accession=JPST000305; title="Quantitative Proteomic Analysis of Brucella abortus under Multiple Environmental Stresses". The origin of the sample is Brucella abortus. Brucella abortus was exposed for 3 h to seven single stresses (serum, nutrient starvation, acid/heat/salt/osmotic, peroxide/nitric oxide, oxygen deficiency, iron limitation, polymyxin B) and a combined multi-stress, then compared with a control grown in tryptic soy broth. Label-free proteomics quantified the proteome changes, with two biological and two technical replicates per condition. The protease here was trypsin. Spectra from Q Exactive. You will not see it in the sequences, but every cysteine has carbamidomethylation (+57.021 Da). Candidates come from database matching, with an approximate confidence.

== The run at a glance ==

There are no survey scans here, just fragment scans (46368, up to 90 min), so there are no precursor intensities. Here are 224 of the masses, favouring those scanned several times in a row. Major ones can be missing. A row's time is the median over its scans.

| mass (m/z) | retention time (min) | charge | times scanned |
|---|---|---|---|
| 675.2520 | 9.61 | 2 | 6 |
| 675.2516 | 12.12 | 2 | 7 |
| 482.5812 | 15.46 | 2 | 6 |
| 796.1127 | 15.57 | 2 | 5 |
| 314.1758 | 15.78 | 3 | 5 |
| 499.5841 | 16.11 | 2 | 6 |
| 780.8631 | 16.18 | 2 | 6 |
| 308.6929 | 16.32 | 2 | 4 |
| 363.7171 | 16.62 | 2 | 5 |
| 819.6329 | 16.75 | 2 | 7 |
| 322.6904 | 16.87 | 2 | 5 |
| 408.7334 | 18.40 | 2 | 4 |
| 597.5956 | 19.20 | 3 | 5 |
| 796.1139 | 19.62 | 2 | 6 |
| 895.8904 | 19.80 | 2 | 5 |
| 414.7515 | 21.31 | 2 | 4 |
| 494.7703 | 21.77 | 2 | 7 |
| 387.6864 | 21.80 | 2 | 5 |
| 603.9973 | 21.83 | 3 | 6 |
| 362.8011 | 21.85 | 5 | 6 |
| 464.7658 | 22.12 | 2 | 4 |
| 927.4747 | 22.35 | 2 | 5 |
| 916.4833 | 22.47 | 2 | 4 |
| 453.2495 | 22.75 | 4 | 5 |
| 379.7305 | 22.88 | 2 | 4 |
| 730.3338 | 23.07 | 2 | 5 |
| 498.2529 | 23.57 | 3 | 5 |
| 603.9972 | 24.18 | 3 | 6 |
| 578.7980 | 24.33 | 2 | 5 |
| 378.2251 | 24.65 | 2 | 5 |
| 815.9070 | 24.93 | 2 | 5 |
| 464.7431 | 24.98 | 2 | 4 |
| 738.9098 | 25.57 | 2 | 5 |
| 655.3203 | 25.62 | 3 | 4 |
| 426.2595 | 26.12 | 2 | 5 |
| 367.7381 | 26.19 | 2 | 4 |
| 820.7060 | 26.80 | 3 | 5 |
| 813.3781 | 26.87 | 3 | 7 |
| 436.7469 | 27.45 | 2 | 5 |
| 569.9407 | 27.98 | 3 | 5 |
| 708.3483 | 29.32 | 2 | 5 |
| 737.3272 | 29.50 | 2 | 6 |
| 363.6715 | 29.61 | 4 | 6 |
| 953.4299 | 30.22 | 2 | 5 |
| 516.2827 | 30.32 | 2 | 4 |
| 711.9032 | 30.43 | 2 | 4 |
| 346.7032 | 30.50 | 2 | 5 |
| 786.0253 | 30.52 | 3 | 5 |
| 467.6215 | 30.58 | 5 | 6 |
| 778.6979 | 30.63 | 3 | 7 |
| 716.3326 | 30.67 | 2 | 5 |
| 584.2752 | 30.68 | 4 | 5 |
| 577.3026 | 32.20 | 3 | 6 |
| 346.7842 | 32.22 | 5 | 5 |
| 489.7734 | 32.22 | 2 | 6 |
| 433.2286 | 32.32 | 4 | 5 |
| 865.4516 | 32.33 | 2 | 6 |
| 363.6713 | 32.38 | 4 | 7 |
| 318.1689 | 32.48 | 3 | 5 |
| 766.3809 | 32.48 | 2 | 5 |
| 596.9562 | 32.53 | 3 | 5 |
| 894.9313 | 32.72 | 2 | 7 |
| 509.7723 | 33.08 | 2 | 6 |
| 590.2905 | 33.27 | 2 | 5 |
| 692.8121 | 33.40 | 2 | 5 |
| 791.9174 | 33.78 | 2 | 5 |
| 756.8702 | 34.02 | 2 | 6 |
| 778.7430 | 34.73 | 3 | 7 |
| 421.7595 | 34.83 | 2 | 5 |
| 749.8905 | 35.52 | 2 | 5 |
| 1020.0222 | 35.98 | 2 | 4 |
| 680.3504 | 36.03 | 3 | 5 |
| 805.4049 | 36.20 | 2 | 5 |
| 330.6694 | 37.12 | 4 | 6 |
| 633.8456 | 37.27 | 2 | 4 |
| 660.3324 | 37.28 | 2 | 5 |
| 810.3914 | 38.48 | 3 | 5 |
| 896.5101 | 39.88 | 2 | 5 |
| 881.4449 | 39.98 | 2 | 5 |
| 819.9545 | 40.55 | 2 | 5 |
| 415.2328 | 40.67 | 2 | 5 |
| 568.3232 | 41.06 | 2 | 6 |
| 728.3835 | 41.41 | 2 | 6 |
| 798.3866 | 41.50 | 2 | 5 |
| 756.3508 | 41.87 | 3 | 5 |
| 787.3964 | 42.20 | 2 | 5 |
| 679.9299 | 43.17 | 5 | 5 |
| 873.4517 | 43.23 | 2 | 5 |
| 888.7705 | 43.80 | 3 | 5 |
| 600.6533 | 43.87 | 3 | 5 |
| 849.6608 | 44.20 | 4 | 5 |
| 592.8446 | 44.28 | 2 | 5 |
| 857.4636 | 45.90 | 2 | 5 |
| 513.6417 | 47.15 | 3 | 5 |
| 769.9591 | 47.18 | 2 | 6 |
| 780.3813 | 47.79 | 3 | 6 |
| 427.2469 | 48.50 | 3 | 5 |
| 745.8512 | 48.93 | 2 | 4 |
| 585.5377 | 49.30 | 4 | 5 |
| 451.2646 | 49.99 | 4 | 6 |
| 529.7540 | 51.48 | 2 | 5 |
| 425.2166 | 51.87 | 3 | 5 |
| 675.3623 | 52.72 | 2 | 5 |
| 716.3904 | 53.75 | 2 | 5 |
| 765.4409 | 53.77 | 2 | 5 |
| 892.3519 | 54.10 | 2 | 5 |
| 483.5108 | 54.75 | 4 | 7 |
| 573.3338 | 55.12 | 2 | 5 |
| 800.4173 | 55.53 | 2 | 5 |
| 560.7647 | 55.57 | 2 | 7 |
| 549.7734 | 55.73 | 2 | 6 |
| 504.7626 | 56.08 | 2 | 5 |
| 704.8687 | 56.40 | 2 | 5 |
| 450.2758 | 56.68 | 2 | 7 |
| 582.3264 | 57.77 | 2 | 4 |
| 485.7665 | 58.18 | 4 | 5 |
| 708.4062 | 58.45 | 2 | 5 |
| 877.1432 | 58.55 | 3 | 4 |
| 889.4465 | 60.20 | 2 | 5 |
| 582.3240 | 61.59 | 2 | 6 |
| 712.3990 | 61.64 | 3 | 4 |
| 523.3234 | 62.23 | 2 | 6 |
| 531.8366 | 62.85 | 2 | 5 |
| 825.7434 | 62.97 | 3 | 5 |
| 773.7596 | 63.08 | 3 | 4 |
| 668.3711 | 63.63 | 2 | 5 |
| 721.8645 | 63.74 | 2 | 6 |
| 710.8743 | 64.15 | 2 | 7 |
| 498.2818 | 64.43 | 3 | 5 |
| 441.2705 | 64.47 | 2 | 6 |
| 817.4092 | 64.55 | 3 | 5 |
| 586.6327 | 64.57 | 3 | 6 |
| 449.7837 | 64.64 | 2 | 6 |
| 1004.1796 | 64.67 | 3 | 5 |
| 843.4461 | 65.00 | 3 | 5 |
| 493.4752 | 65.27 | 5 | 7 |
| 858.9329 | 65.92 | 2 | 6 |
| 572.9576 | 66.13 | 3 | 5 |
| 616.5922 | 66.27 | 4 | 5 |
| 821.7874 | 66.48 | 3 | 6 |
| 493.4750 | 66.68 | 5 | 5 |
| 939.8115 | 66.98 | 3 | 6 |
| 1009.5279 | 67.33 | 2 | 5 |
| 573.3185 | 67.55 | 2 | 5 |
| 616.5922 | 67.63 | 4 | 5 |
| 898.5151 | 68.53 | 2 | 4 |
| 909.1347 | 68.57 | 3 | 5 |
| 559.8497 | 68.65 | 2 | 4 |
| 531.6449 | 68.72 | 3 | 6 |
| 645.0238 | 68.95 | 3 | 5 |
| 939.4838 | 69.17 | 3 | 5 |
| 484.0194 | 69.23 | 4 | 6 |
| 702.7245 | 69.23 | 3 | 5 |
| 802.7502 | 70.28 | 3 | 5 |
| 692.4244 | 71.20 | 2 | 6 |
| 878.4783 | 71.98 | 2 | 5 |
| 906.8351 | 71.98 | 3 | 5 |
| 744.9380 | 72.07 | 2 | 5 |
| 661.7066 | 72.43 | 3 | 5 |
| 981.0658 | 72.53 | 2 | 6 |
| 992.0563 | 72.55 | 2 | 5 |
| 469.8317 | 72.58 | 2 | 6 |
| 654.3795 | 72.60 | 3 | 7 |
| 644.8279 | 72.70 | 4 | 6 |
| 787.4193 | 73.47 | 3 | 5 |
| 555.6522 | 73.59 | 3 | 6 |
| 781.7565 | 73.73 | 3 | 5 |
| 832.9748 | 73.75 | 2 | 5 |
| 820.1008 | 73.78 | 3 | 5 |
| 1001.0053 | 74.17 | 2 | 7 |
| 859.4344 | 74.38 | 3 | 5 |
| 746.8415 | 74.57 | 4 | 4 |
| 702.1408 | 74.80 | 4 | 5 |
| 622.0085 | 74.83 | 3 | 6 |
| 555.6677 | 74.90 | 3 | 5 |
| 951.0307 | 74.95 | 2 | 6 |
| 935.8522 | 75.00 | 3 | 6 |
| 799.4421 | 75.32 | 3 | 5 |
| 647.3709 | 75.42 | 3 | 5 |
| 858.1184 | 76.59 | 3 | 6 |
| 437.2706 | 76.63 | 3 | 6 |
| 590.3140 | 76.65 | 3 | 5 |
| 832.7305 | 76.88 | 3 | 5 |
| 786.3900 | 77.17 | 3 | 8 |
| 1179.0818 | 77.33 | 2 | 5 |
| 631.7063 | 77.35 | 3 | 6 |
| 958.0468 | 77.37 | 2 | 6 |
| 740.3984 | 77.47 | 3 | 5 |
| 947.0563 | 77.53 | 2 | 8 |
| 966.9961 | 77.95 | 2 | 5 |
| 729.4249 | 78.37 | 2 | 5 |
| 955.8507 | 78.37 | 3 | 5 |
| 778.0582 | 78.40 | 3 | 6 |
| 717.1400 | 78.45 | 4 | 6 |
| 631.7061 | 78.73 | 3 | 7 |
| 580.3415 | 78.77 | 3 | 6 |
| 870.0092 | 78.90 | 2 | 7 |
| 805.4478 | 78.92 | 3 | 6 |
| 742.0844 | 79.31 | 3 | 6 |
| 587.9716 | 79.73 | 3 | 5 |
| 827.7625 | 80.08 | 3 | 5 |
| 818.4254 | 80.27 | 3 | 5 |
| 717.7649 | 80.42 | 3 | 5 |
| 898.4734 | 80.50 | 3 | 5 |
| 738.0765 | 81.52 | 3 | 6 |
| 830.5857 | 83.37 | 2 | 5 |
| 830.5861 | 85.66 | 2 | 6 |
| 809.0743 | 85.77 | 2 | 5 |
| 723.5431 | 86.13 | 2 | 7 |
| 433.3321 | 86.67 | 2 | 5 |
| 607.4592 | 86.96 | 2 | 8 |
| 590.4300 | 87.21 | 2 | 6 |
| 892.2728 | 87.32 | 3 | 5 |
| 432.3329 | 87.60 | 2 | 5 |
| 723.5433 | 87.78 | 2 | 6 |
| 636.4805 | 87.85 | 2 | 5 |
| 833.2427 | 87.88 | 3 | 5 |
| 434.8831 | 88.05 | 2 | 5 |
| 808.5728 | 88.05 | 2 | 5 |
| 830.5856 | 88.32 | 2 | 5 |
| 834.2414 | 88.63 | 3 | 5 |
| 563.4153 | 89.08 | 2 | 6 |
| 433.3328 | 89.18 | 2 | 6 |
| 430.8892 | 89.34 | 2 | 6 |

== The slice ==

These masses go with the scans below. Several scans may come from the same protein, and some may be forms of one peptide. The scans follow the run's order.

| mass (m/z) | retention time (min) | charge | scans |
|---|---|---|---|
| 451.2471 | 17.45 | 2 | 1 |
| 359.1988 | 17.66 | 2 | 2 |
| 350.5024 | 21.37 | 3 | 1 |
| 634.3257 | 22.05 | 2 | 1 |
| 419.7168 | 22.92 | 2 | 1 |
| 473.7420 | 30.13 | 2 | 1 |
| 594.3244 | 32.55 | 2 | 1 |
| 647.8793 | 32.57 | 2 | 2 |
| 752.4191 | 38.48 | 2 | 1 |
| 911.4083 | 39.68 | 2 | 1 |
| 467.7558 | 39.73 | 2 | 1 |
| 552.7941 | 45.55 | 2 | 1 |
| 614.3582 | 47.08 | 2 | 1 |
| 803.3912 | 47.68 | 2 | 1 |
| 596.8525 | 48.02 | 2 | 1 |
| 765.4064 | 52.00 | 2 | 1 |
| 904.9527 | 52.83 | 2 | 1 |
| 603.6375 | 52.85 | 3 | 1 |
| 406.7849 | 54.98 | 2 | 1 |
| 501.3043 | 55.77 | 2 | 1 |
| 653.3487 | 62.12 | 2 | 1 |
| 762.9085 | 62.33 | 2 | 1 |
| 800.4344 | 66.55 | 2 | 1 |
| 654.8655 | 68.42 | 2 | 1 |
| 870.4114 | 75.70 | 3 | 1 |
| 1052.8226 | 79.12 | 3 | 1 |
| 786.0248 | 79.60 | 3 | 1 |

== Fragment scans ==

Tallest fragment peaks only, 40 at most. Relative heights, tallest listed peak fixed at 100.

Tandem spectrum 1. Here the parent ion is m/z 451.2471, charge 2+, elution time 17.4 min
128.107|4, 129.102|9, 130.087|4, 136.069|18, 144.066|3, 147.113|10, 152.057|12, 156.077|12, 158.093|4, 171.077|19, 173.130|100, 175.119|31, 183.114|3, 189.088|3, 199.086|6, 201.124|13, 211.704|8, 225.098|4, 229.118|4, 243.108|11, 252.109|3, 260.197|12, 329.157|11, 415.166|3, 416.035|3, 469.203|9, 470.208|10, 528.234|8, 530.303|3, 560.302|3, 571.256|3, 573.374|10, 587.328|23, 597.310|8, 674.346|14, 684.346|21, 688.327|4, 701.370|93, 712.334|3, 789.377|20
Putative peptide: SINGNQIR, probability 98%
Source protein: Serine protease (BruAb1_1212, Q57CT4)
Fragment ions: y(1)-17 = 158.093; a(2) = 173.130; y(1) = 175.119; b(2)-18 = 183.114; b(2) = 201.124; internal NQ = 243.108; b(5)-17 = 469.203; y(4) = 530.303; y(5) = 587.328; y(6)-17 = 684.346; y(6) = 701.370

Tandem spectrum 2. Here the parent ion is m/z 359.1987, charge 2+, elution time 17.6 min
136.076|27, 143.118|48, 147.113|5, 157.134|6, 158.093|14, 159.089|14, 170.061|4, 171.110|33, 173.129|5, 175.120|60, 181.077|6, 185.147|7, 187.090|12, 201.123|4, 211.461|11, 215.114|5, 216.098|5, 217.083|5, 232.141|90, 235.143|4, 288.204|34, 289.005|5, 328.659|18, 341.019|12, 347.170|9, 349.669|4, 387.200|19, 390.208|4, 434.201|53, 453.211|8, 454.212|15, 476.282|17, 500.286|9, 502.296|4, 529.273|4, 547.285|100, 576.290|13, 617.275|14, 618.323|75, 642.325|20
Putative peptide: VALSDGR, probability 99%
Source protein: Serine protease (BruAb1_1212, Q57CT4)
Fragment ions: a(2) = 143.118; y(1)-17 = 158.093; internal LS-28 = 173.129; y(1) = 175.120; internal LS = 201.123; y(2)-17 = 215.114; y(2) = 232.141; y(3) = 347.170; y(4) = 434.201; y(5)-18 = 529.273; y(5) = 547.285; y(6) = 618.323

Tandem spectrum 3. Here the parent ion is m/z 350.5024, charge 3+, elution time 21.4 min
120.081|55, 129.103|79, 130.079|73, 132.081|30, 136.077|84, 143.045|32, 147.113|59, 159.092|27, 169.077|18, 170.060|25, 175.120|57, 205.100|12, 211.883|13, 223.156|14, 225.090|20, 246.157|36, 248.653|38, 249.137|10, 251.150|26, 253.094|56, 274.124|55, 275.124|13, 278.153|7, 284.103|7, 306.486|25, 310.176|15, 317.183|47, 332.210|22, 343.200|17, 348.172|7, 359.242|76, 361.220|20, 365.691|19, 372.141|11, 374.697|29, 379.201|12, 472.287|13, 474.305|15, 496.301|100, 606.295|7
Putative peptide: DWDHHLAR, probability 99%
Source protein: Uncharacterized protein (BruAb2_0335, Q579B8)
Fragment ions: imm W = 159.092; y(1) = 175.120; y(2) = 246.157; y(4)^2 = 248.653; b(2)-18 = 284.103; y(5)^2 = 317.183; y(3) = 359.242; y(6)-18^2 = 365.691; y(6)^2 = 374.697; y(4) = 496.301

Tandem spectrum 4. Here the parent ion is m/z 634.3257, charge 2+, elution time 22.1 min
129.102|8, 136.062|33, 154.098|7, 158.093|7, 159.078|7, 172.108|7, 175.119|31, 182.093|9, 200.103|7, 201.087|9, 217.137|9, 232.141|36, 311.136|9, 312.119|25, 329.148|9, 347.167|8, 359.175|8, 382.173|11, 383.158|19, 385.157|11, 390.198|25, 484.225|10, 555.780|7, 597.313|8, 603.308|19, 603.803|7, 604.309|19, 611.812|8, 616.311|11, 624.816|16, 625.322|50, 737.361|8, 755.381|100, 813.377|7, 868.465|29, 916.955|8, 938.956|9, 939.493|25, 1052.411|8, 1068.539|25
Putative peptide: QAEAIGTLHDGR, probability 99%
Source protein: 2-oxoisovalerate dehydrogenase subunit alpha (BruAb2_0700, Q577S7)
Fragment ions: y(1)-17 = 158.093; internal GT = 159.078; a(2) = 172.108; y(1) = 175.119; b(2)-18 = 182.093; b(2) = 200.103; internal AE = 201.087; y(2) = 232.141; b(3)-18 = 311.136; b(3)-17 = 312.119; b(3) = 329.148; y(3) = 347.167; b(4)-18 = 382.173; b(4)-17 = 383.158; y(4) = 484.225; y(5) = 597.313; precursor-18^2 = 625.322; y(7)-18 = 737.361; y(7) = 755.381; y(8) = 868.465; y(9) = 939.493; y(10) = 1068.539

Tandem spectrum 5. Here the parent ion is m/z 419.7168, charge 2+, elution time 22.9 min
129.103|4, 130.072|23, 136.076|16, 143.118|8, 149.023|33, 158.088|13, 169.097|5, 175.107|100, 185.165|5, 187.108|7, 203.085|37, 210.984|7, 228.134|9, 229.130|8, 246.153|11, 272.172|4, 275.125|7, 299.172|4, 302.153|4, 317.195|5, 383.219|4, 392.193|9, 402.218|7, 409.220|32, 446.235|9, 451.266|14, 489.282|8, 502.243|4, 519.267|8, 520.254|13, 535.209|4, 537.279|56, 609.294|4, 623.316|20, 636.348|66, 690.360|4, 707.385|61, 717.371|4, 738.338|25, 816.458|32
Putative peptide: none found

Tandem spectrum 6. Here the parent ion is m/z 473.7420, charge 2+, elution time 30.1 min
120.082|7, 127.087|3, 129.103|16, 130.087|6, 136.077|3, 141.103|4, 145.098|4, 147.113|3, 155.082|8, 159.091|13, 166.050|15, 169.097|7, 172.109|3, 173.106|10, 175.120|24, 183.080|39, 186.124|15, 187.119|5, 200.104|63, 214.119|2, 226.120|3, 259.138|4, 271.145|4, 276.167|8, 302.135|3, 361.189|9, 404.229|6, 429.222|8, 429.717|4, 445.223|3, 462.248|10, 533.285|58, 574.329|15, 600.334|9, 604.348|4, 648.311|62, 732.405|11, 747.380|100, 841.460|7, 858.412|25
Putative peptide: AQVDAWTR, probability 99%
Source protein: Probable GTP-binding protein EngB (engB, Q576T9)
Fragment ions: imm W = 159.091; a(2) = 172.109; y(1) = 175.120; b(2) = 200.104; y(2)-17 = 259.138; y(2) = 276.167; y(7)-18^2 = 429.222; y(3)-17 = 445.223; y(3) = 462.248; y(4) = 533.285; y(5) = 648.311; y(6) = 747.380; y(7)-17 = 858.412

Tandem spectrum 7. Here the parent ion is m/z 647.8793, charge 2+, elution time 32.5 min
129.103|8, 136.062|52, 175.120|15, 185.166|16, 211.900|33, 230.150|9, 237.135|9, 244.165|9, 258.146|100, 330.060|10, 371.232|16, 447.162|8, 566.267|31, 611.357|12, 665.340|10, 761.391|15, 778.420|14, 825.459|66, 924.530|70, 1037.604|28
Putative peptide: SGIIVTNNHVIK, probability 90%
Source protein: Serine protease (BruAb1_1212, Q57CT4)
Fragment ions: y(1)-18 = 129.103; a(3) = 230.150; internal HV = 237.135; b(3) = 258.146; b(4) = 371.232; y(7) = 825.459; y(8) = 924.530; y(9) = 1037.604

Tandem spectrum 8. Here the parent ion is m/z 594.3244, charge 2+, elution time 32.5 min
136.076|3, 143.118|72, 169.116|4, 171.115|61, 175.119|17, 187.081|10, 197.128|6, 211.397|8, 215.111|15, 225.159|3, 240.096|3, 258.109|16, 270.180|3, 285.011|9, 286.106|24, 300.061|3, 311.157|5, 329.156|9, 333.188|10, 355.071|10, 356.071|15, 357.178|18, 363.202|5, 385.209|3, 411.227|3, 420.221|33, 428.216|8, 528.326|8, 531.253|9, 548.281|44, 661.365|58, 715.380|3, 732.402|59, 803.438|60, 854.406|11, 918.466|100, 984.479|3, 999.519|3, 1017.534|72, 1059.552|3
Putative peptide: AVVDAALQGSTR, probability 99%
Source protein: Serine protease (BruAb1_1212, Q57CT4)
Fragment ions: a(2) = 143.118; b(2) = 171.115; y(1) = 175.119; internal DAA = 258.109; b(3) = 270.180; internal VDAA = 357.178; y(3) = 363.202; b(4) = 385.209; y(4) = 420.221; y(5)-17 = 531.253; y(5) = 548.281; y(6) = 661.365; y(7)-17 = 715.380; y(7) = 732.402; y(8) = 803.438; y(9) = 918.466; y(10)-18 = 999.519; y(10) = 1017.534

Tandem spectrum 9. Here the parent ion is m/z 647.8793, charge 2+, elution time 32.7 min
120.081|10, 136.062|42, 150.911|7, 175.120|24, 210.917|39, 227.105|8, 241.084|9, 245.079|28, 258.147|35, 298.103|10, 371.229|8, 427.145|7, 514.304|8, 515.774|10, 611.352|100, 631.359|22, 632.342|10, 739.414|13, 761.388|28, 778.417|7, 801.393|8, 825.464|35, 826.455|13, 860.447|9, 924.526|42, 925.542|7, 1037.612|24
Same precursor as scan 7 and at about the same time. Shared peaks include that scan's b(3), b(4), y(7), y(8) and y(9).
Putative peptide: SGIIVTNNHVIK, probability 90%
Source protein: Serine protease (BruAb1_1212, Q57CT4)
Fragment ions: b(3) = 258.147; b(4) = 371.229; y(7) = 825.464; y(8) = 924.526; y(9) = 1037.612

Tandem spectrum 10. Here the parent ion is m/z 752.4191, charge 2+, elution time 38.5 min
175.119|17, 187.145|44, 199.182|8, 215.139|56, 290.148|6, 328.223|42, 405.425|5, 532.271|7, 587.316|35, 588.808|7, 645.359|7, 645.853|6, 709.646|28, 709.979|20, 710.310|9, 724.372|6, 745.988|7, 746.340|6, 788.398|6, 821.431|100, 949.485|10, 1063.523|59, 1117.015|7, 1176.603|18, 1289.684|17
Putative peptide: TILINQPHPSIDR, probability 99%
Source protein: Uncharacterized protein (BruAb2_0335, Q579B8)
Fragment ions: y(1) = 175.119; a(2) = 187.145; b(2) = 215.139; y(2) = 290.148; b(3) = 328.223; y(9)^2 = 532.271; y(5) = 587.316; y(10)^2 = 588.808; y(11)^2 = 645.359; y(6) = 724.372; y(7) = 821.431; y(8) = 949.485; y(9) = 1063.523; y(10) = 1176.603; y(11) = 1289.684

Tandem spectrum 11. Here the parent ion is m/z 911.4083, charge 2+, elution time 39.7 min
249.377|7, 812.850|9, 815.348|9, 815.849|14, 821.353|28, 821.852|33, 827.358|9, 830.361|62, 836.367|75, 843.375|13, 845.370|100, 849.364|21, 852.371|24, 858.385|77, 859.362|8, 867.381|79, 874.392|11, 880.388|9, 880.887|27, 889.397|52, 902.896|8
Putative peptide: no peptide assigned

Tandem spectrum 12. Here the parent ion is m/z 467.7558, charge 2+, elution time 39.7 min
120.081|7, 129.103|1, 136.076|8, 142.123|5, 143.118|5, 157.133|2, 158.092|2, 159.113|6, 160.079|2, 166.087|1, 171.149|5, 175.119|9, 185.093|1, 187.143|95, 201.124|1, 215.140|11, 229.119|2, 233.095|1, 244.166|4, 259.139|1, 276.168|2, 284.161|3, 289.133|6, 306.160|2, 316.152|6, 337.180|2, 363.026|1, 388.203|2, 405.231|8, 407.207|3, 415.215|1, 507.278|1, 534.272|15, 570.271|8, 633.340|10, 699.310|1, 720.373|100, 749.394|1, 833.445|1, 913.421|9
Putative peptide: TISVEVMR, probability 99%
Source protein: Serine protease (BruAb1_1212, Q57CT4)
Fragment ions: y(1)-17 = 158.092; y(1) = 175.119; a(2) = 187.143; internal IS = 201.124; b(2) = 215.140; internal VE = 229.119; b(3)-18 = 284.161; y(2)-17 = 289.133; y(2) = 306.160; internal SVE = 316.152; y(3)-17 = 388.203; y(3) = 405.231; y(4) = 534.272; y(5) = 633.340; y(6) = 720.373

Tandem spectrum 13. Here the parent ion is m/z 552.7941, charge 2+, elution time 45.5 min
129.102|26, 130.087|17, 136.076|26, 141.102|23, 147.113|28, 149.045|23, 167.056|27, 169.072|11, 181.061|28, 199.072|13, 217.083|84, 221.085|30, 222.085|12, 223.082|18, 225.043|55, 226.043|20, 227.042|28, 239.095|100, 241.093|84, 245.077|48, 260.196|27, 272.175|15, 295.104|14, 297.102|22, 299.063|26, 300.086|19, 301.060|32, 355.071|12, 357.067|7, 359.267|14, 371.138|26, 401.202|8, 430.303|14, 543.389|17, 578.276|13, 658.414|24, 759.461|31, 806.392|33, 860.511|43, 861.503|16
Putative peptide: DETTDLAVLK, probability 99%
Source protein: Serine protease (BruAb1_1212, Q57CT4)
Fragment ions: y(1)-18 = 129.102; y(1)-17 = 130.087; y(1) = 147.113; a(2) = 217.083; b(2) = 245.077; y(2) = 260.196; y(3) = 359.267; internal TDLA = 401.202; y(4) = 430.303; y(5) = 543.389; y(6) = 658.414; y(7) = 759.461; y(8) = 860.511

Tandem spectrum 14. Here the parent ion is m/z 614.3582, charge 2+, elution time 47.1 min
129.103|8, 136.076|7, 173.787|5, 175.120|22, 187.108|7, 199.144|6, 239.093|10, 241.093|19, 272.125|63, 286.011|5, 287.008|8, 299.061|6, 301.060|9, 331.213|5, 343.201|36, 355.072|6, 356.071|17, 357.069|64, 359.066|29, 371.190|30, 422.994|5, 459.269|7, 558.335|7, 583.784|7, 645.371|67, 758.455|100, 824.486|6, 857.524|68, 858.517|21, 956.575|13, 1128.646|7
Putative peptide: VGDVVLSVQGVR, probability 99%
Source protein: Serine protease (BruAb1_1212, Q57CT4)
Fragment ions: a(2) = 129.103; y(1) = 175.120; internal SV = 187.108; internal VV = 199.144; b(3) = 272.125; y(3) = 331.213; a(4) = 343.201; b(4) = 371.190; y(4) = 459.269; y(5) = 558.335; y(6) = 645.371; y(7) = 758.455; y(8) = 857.524; y(11) = 1128.646

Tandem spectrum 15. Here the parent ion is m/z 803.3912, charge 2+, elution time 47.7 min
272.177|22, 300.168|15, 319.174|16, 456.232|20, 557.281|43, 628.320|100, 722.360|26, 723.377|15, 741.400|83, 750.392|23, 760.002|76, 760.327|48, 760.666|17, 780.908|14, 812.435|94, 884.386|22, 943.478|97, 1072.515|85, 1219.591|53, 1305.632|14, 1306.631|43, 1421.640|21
Putative peptide: IADSFEMAIATHSGR, probability 99%
Source protein: Uncharacterized protein (BruAb2_0335, Q579B8)
Fragment ions: y(3) = 319.174; y(4) = 456.232; y(5) = 557.281; y(6) = 628.320; y(7)-18 = 723.377; y(7) = 741.400; y(8) = 812.435; y(9) = 943.478; y(10) = 1072.515; y(11) = 1219.591; y(12) = 1306.631; y(13) = 1421.640

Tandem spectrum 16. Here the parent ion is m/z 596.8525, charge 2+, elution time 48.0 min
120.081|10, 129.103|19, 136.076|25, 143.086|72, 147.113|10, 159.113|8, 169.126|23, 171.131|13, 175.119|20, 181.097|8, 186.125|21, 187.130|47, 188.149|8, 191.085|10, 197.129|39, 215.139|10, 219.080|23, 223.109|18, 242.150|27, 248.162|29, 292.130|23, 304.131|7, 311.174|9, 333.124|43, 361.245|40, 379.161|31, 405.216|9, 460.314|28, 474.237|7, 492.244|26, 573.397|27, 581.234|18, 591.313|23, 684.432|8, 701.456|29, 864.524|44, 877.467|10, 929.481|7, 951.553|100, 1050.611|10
Putative peptide: AAVSYQIVLTK, probability 99%
Source protein: Probable GTP-binding protein EngB (engB, Q576T9)
Fragment ions: y(1)-18 = 129.103; imm Y = 136.076; y(1) = 147.113; internal LT-18 = 197.129; internal LT = 215.139; b(3) = 242.150; y(2) = 248.162; internal YQ = 292.130; b(4)-18 = 311.174; y(3) = 361.245; internal SYQ = 379.161; internal YQI = 405.216; y(4) = 460.314; b(5)-18 = 474.237; b(5) = 492.244; y(5) = 573.397; y(6)-17 = 684.432; y(6) = 701.456; y(7) = 864.524; y(8) = 951.553; y(9) = 1050.611

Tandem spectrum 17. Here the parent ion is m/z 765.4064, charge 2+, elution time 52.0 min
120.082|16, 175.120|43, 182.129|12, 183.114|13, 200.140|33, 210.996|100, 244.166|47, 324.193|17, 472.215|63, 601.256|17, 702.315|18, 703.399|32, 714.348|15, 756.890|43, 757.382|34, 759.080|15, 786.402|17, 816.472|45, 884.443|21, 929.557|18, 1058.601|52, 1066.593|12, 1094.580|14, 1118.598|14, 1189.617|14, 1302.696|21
Putative peptide: AREDEIIGPIFNR, probability 99%
Source protein: Uncharacterized protein (BruAb2_0335, Q579B8)
Fragment ions: imm F = 120.082; y(1) = 175.120; b(4) = 472.215; b(5) = 601.256; y(6) = 703.399; b(6) = 714.348; precursor-17^2 = 756.890; y(7) = 816.472; b(8) = 884.443; y(8) = 929.557; y(9) = 1058.601; a(10) = 1066.593; b(10) = 1094.580

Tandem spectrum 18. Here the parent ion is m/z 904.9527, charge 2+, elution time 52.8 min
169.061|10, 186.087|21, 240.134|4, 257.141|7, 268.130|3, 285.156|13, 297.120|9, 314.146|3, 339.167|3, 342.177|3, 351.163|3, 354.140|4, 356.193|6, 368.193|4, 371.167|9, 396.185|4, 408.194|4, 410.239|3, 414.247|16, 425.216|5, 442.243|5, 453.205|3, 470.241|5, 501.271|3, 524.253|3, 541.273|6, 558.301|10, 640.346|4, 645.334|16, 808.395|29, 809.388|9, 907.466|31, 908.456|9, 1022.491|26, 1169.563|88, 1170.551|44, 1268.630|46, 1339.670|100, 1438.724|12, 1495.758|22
Putative peptide: GQQGVAVFDVYSGSPAAR, probability 99%
Source protein: Serine protease (BruAb1_1212, Q57CT4)
Fragment ions: b(2)-17 = 169.061; b(2) = 186.087; internal PAA = 240.134; internal QGV = 285.156; b(3)-17 = 297.120; b(3) = 314.146; b(4)-17 = 354.140; internal QGVA = 356.193; b(4) = 371.167; y(4) = 414.247; a(5) = 442.243; b(5)-17 = 453.205; b(5) = 470.241; b(6)-17 = 524.253; b(6) = 541.273; y(6) = 558.301; b(7) = 640.346; y(7) = 645.334; y(8) = 808.395; y(9) = 907.466; y(10) = 1022.491; y(11) = 1169.563; y(12) = 1268.630; y(13) = 1339.670; y(14) = 1438.724; y(15) = 1495.758

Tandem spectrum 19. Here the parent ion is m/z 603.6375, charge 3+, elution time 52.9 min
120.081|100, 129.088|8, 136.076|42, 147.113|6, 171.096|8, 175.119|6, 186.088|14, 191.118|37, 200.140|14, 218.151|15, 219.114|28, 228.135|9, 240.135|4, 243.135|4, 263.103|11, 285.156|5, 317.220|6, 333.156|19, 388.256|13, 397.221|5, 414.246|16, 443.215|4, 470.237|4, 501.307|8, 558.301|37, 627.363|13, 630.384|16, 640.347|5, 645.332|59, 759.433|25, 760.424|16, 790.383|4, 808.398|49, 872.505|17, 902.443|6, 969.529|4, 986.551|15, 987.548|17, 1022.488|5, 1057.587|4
Same neutral mass as scan 18, in a different charge state and at about the same time. Recurring here: scan 18's b(2), b(5), b(7), y(4), y(6), y(7), y(8) and y(10).
Putative peptide: GQQGVAVFDVYSGSPAAR, probability 99%
Source protein: Serine protease (BruAb1_1212, Q57CT4)
Fragment ions: imm F = 120.081; imm Y = 136.076; y(1) = 175.119; b(2) = 186.088; internal GVA = 228.135; internal PAA = 240.135; internal FD = 263.103; internal QGV = 285.156; y(4)-17 = 397.221; y(4) = 414.246; b(5) = 470.237; y(6) = 558.301; b(7) = 640.347; y(7) = 645.332; y(8)-18 = 790.383; y(8) = 808.398; b(9) = 902.443; y(10) = 1022.488

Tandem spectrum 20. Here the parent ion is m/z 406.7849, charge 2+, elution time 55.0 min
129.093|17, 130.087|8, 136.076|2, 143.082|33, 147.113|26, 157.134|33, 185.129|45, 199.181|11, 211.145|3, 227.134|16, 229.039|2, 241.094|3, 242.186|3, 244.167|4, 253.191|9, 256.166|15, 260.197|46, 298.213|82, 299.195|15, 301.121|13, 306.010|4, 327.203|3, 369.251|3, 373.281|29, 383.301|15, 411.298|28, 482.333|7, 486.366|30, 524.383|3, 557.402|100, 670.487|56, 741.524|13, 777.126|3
Putative peptide: AAIALLLK, probability 99%
Source protein: Probable GTP-binding protein EngB (engB, Q576T9)
Fragment ions: y(1)-17 = 130.087; b(2) = 143.082; y(1) = 147.113; internal AI-28 = 157.134; internal AI = 185.129; y(2)-18 = 242.186; b(3) = 256.166; y(2) = 260.197; internal IAL = 298.213; b(4) = 327.203; internal AIAL = 369.251; y(3) = 373.281; internal IALL = 411.298; y(4) = 486.366; y(5) = 557.402; y(6) = 670.487; y(7) = 741.524

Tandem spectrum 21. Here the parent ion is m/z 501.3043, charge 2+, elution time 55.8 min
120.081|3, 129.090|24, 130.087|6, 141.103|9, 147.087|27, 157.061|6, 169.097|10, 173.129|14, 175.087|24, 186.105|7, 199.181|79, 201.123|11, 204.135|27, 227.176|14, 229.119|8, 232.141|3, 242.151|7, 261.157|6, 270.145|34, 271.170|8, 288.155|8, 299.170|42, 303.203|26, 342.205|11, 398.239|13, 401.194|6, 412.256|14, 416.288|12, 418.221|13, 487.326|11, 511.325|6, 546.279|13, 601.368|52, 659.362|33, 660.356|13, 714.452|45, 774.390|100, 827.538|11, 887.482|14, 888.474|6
Putative peptide: SSLINALVGK, probability 99%
Source protein: Probable GTP-binding protein EngB (engB, Q576T9)
Fragment ions: y(1)-17 = 130.087; b(2)-18 = 157.061; y(2) = 204.135; b(3)-18 = 270.145; b(3) = 288.155; internal INA = 299.170; y(3) = 303.203; internal NALV = 398.239; internal LINA = 412.256; y(4) = 416.288; y(5) = 487.326; y(6) = 601.368; y(7) = 714.452; y(8) = 827.538
Further peaks fit a co-eluting peptide: LIDLQWGR, 2+, precursor 500.78. Ions: b(2) = 227.176; y(2) = 232.141; b(3) = 342.205; y(3) = 418.221; y(4) = 546.279; y(5) = 659.362; y(6) = 774.390

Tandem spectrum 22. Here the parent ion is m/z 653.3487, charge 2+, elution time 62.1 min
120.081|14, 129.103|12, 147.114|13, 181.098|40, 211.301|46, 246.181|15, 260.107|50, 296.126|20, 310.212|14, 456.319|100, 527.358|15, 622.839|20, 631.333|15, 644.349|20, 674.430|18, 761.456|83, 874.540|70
Putative peptide: GDMQLSFAPLVK, probability 99%
Source protein: Serine protease (BruAb1_1212, Q57CT4)
Fragment ions: imm F = 120.081; y(1)-18 = 129.103; y(1) = 147.114; y(2) = 246.181; internal MQ = 260.107; internal PLV = 310.212; y(4) = 456.319; y(5) = 527.358; precursor-18^2 = 644.349; y(6) = 674.430; y(7) = 761.456; y(8) = 874.540

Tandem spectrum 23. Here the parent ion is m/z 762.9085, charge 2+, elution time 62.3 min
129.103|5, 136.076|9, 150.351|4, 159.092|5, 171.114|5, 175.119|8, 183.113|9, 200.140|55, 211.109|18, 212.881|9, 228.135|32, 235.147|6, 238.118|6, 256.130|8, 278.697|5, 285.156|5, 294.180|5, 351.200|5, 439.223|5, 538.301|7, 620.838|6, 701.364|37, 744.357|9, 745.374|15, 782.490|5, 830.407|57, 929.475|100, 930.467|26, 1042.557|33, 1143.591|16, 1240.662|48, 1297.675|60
Putative peptide: NLGPTIVEYVTYR, probability 99%
Source protein: 2-oxoisovalerate dehydrogenase subunit alpha (BruAb2_0700, Q577S7)
Fragment ions: imm Y = 136.076; internal LG = 171.114; y(1) = 175.119; a(2) = 200.140; b(2)-17 = 211.109; b(2) = 228.135; internal GPT-18 = 238.118; internal GPT = 256.130; b(3) = 285.156; y(4) = 538.301; y(10)^2 = 620.838; y(5) = 701.364; y(6) = 830.407; y(7) = 929.475; y(8) = 1042.557; y(10) = 1240.662; y(11) = 1297.675

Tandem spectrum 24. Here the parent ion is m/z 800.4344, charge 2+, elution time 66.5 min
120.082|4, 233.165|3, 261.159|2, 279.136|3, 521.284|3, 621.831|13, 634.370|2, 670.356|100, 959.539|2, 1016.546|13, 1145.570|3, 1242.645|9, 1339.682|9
Putative peptide: FLPPEGPVEIAFAGR, probability 90%
Source protein: Probable GTP-binding protein EngB (engB, Q576T9)
Fragment ions: imm F = 120.082; a(2) = 233.165; b(2) = 261.159; y(5) = 521.284; y(12)^2 = 621.831; y(6) = 634.370; y(13)^2 = 670.356; y(9) = 959.539; y(10) = 1016.546; y(12) = 1242.645; y(13) = 1339.682

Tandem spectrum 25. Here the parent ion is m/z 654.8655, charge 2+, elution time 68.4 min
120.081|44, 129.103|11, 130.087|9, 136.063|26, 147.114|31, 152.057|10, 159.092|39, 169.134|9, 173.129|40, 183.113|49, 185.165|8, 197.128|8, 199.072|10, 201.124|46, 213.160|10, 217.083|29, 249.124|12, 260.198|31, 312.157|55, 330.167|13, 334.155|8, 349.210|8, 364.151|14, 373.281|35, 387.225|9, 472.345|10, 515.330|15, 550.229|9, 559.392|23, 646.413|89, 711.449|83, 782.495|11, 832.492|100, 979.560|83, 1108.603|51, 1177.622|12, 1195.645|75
Putative peptide: ISEFWSSVILK, probability 99%
Source protein: Uncharacterized protein (BruAb2_0335, Q579B8)
Fragment ions: imm F = 120.081; y(1)-18 = 129.103; y(1)-17 = 130.087; y(1) = 147.114; imm W = 159.092; a(2) = 173.129; b(2)-18 = 183.113; internal VI-28 = 185.165; internal SE-18 = 199.072; b(2) = 201.124; internal VI = 213.160; internal SE = 217.083; y(2) = 260.198; b(3)-18 = 312.157; b(3) = 330.167; internal FW = 334.155; internal SEF = 364.151; y(3) = 373.281; internal SSVI = 387.225; y(4) = 472.345; internal SEFW = 550.229; y(5) = 559.392; y(6) = 646.413; y(7) = 832.492; y(8) = 979.560; y(9) = 1108.603; y(10)-18 = 1177.622; y(10) = 1195.645

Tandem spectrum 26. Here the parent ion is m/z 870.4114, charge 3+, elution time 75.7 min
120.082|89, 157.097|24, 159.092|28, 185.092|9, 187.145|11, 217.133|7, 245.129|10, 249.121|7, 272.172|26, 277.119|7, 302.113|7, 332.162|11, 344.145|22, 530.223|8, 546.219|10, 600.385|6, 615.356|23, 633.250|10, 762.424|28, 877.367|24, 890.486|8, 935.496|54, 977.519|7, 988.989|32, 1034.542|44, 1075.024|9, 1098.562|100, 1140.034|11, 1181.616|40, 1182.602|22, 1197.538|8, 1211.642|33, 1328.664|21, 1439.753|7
Putative peptide: SPFEGDPFFEQFFGSQFGASKPR, probability 99%
Source protein: Serine protease (BruAb1_1212, Q57CT4)
Fragment ions: imm F = 120.082; a(2) = 157.097; b(2) = 185.092; internal PF-28 = 217.133; internal PF = 245.129; internal FE-28 = 249.121; y(2) = 272.172; internal FE = 277.119; b(3) = 332.162; internal PFEGD = 546.219; y(6) = 615.356; b(6) = 633.250; y(7) = 762.424; b(8) = 877.367; y(8) = 890.486; y(9) = 977.519; y(17)^2 = 988.989; y(10) = 1034.542; y(19)^2 = 1075.024; y(11) = 1181.616; y(12) = 1328.664

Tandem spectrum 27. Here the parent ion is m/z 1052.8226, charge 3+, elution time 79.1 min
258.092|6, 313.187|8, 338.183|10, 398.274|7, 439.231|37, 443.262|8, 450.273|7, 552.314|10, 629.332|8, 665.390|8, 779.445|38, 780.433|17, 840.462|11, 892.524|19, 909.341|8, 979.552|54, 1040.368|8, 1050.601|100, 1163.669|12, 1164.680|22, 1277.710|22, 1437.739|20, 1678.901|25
Putative peptide: no confident match

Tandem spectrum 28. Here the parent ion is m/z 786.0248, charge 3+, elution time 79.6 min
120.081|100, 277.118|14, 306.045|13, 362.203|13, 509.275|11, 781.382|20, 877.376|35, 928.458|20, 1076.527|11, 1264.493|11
Compared with scan 26, the neutral mass is about 253.16 Da lighter. The peaks in common include scan 26's b(8). Shifted by that mass: scan 26's y(6) to 362.203 (y(4) here), y(7) to 509.275 (y(5) here), y(10) to 781.382 (y(8) here), y(11) to 928.458 (y(9) here).
Putative peptide: SPFEGDPFFEQFFGSQFGASK, probability 90%
Source protein: Serine protease (BruAb1_1212, Q57CT4)
Fragment ions: imm F = 120.081; internal FE = 277.118; y(4) = 362.203; y(5) = 509.275; y(8) = 781.382; b(8) = 877.376; y(9) = 928.458

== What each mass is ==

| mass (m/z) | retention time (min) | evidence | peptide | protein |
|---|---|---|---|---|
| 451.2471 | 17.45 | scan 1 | SINGNQIR | Serine protease (Q57CT4) |
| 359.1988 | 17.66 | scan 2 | VALSDGR | Serine protease (Q57CT4) |
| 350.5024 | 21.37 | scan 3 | DWDHHLAR | Uncharacterized protein (Q579B8) |
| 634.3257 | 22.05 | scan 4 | QAEAIGTLHDGR | 2-oxoisovalerate dehydrogenase subunit alpha (Q577S7) |
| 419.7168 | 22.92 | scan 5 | unknown | - |
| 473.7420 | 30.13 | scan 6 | AQVDAWTR | engB |
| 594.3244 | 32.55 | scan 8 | AVVDAALQGSTR | Serine protease (Q57CT4) |
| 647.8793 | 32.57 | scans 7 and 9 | SGIIVTNNHVIK | Serine protease (Q57CT4) |
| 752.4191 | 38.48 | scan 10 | TILINQPHPSIDR | Uncharacterized protein (Q579B8) |
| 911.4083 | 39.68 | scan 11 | unknown | - |
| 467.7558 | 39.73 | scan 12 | TISVEVMR | Serine protease (Q57CT4) |
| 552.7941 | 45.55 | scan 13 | DETTDLAVLK | Serine protease (Q57CT4) |
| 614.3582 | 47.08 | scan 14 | VGDVVLSVQGVR | Serine protease (Q57CT4) |
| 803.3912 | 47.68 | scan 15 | IADSFEMAIATHSGR | Uncharacterized protein (Q579B8) |
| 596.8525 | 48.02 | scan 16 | AAVSYQIVLTK | engB |
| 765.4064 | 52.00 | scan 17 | AREDEIIGPIFNR | Uncharacterized protein (Q579B8) |
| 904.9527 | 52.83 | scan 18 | GQQGVAVFDVYSGSPAAR | Serine protease (Q57CT4) |
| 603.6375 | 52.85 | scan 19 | GQQGVAVFDVYSGSPAAR | Serine protease (Q57CT4) |
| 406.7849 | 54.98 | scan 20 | AAIALLLK | engB |
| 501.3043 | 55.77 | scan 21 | SSLINALVGK | engB |
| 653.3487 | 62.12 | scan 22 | GDMQLSFAPLVK | Serine protease (Q57CT4) |
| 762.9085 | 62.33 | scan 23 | NLGPTIVEYVTYR | 2-oxoisovalerate dehydrogenase subunit alpha (Q577S7) |
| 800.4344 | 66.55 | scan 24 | FLPPEGPVEIAFAGR | engB |
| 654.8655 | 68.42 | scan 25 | ISEFWSSVILK | Uncharacterized protein (Q579B8) |
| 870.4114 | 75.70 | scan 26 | SPFEGDPFFEQFFGSQFGASKPR | Serine protease (Q57CT4) |
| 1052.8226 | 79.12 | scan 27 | unknown | - |
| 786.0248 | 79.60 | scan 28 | SPFEGDPFFEQFFGSQFGASK | Serine protease (Q57CT4) |

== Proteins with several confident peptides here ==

- Scans 1, 2, 7, 8, 9, 12, 13, 14, 18, 19, 22, 26 and 28: 11 peptides of Serine protease (BruAb1_1212, Q57CT4). These scans cover residues 41-52, 71-93, 107-118, 125-131, 141-150, 259-270, 317-328, 347-354, 406-423 and 434-441 of its 474 residues.
- Scans 3, 10, 15, 17 and 25: 5 peptides of Uncharacterized protein (BruAb2_0335, Q579B8). These scans cover residues 2-14, 28-40, 44-62 and 114-128 of its 141 residues.
- Scans 4 and 23: 2 peptides of 2-oxoisovalerate dehydrogenase subunit alpha (BruAb2_0700, Q577S7). These scans cover residues 296-308 and 356-367 of its 395 residues.
- Scans 6, 16, 20, 21 and 24: 5 peptides of Probable GTP-binding protein EngB (engB, Q576T9). These scans cover residues 51-65, 71-80, 130-137, 176-186 and 232-239 of its 241 residues.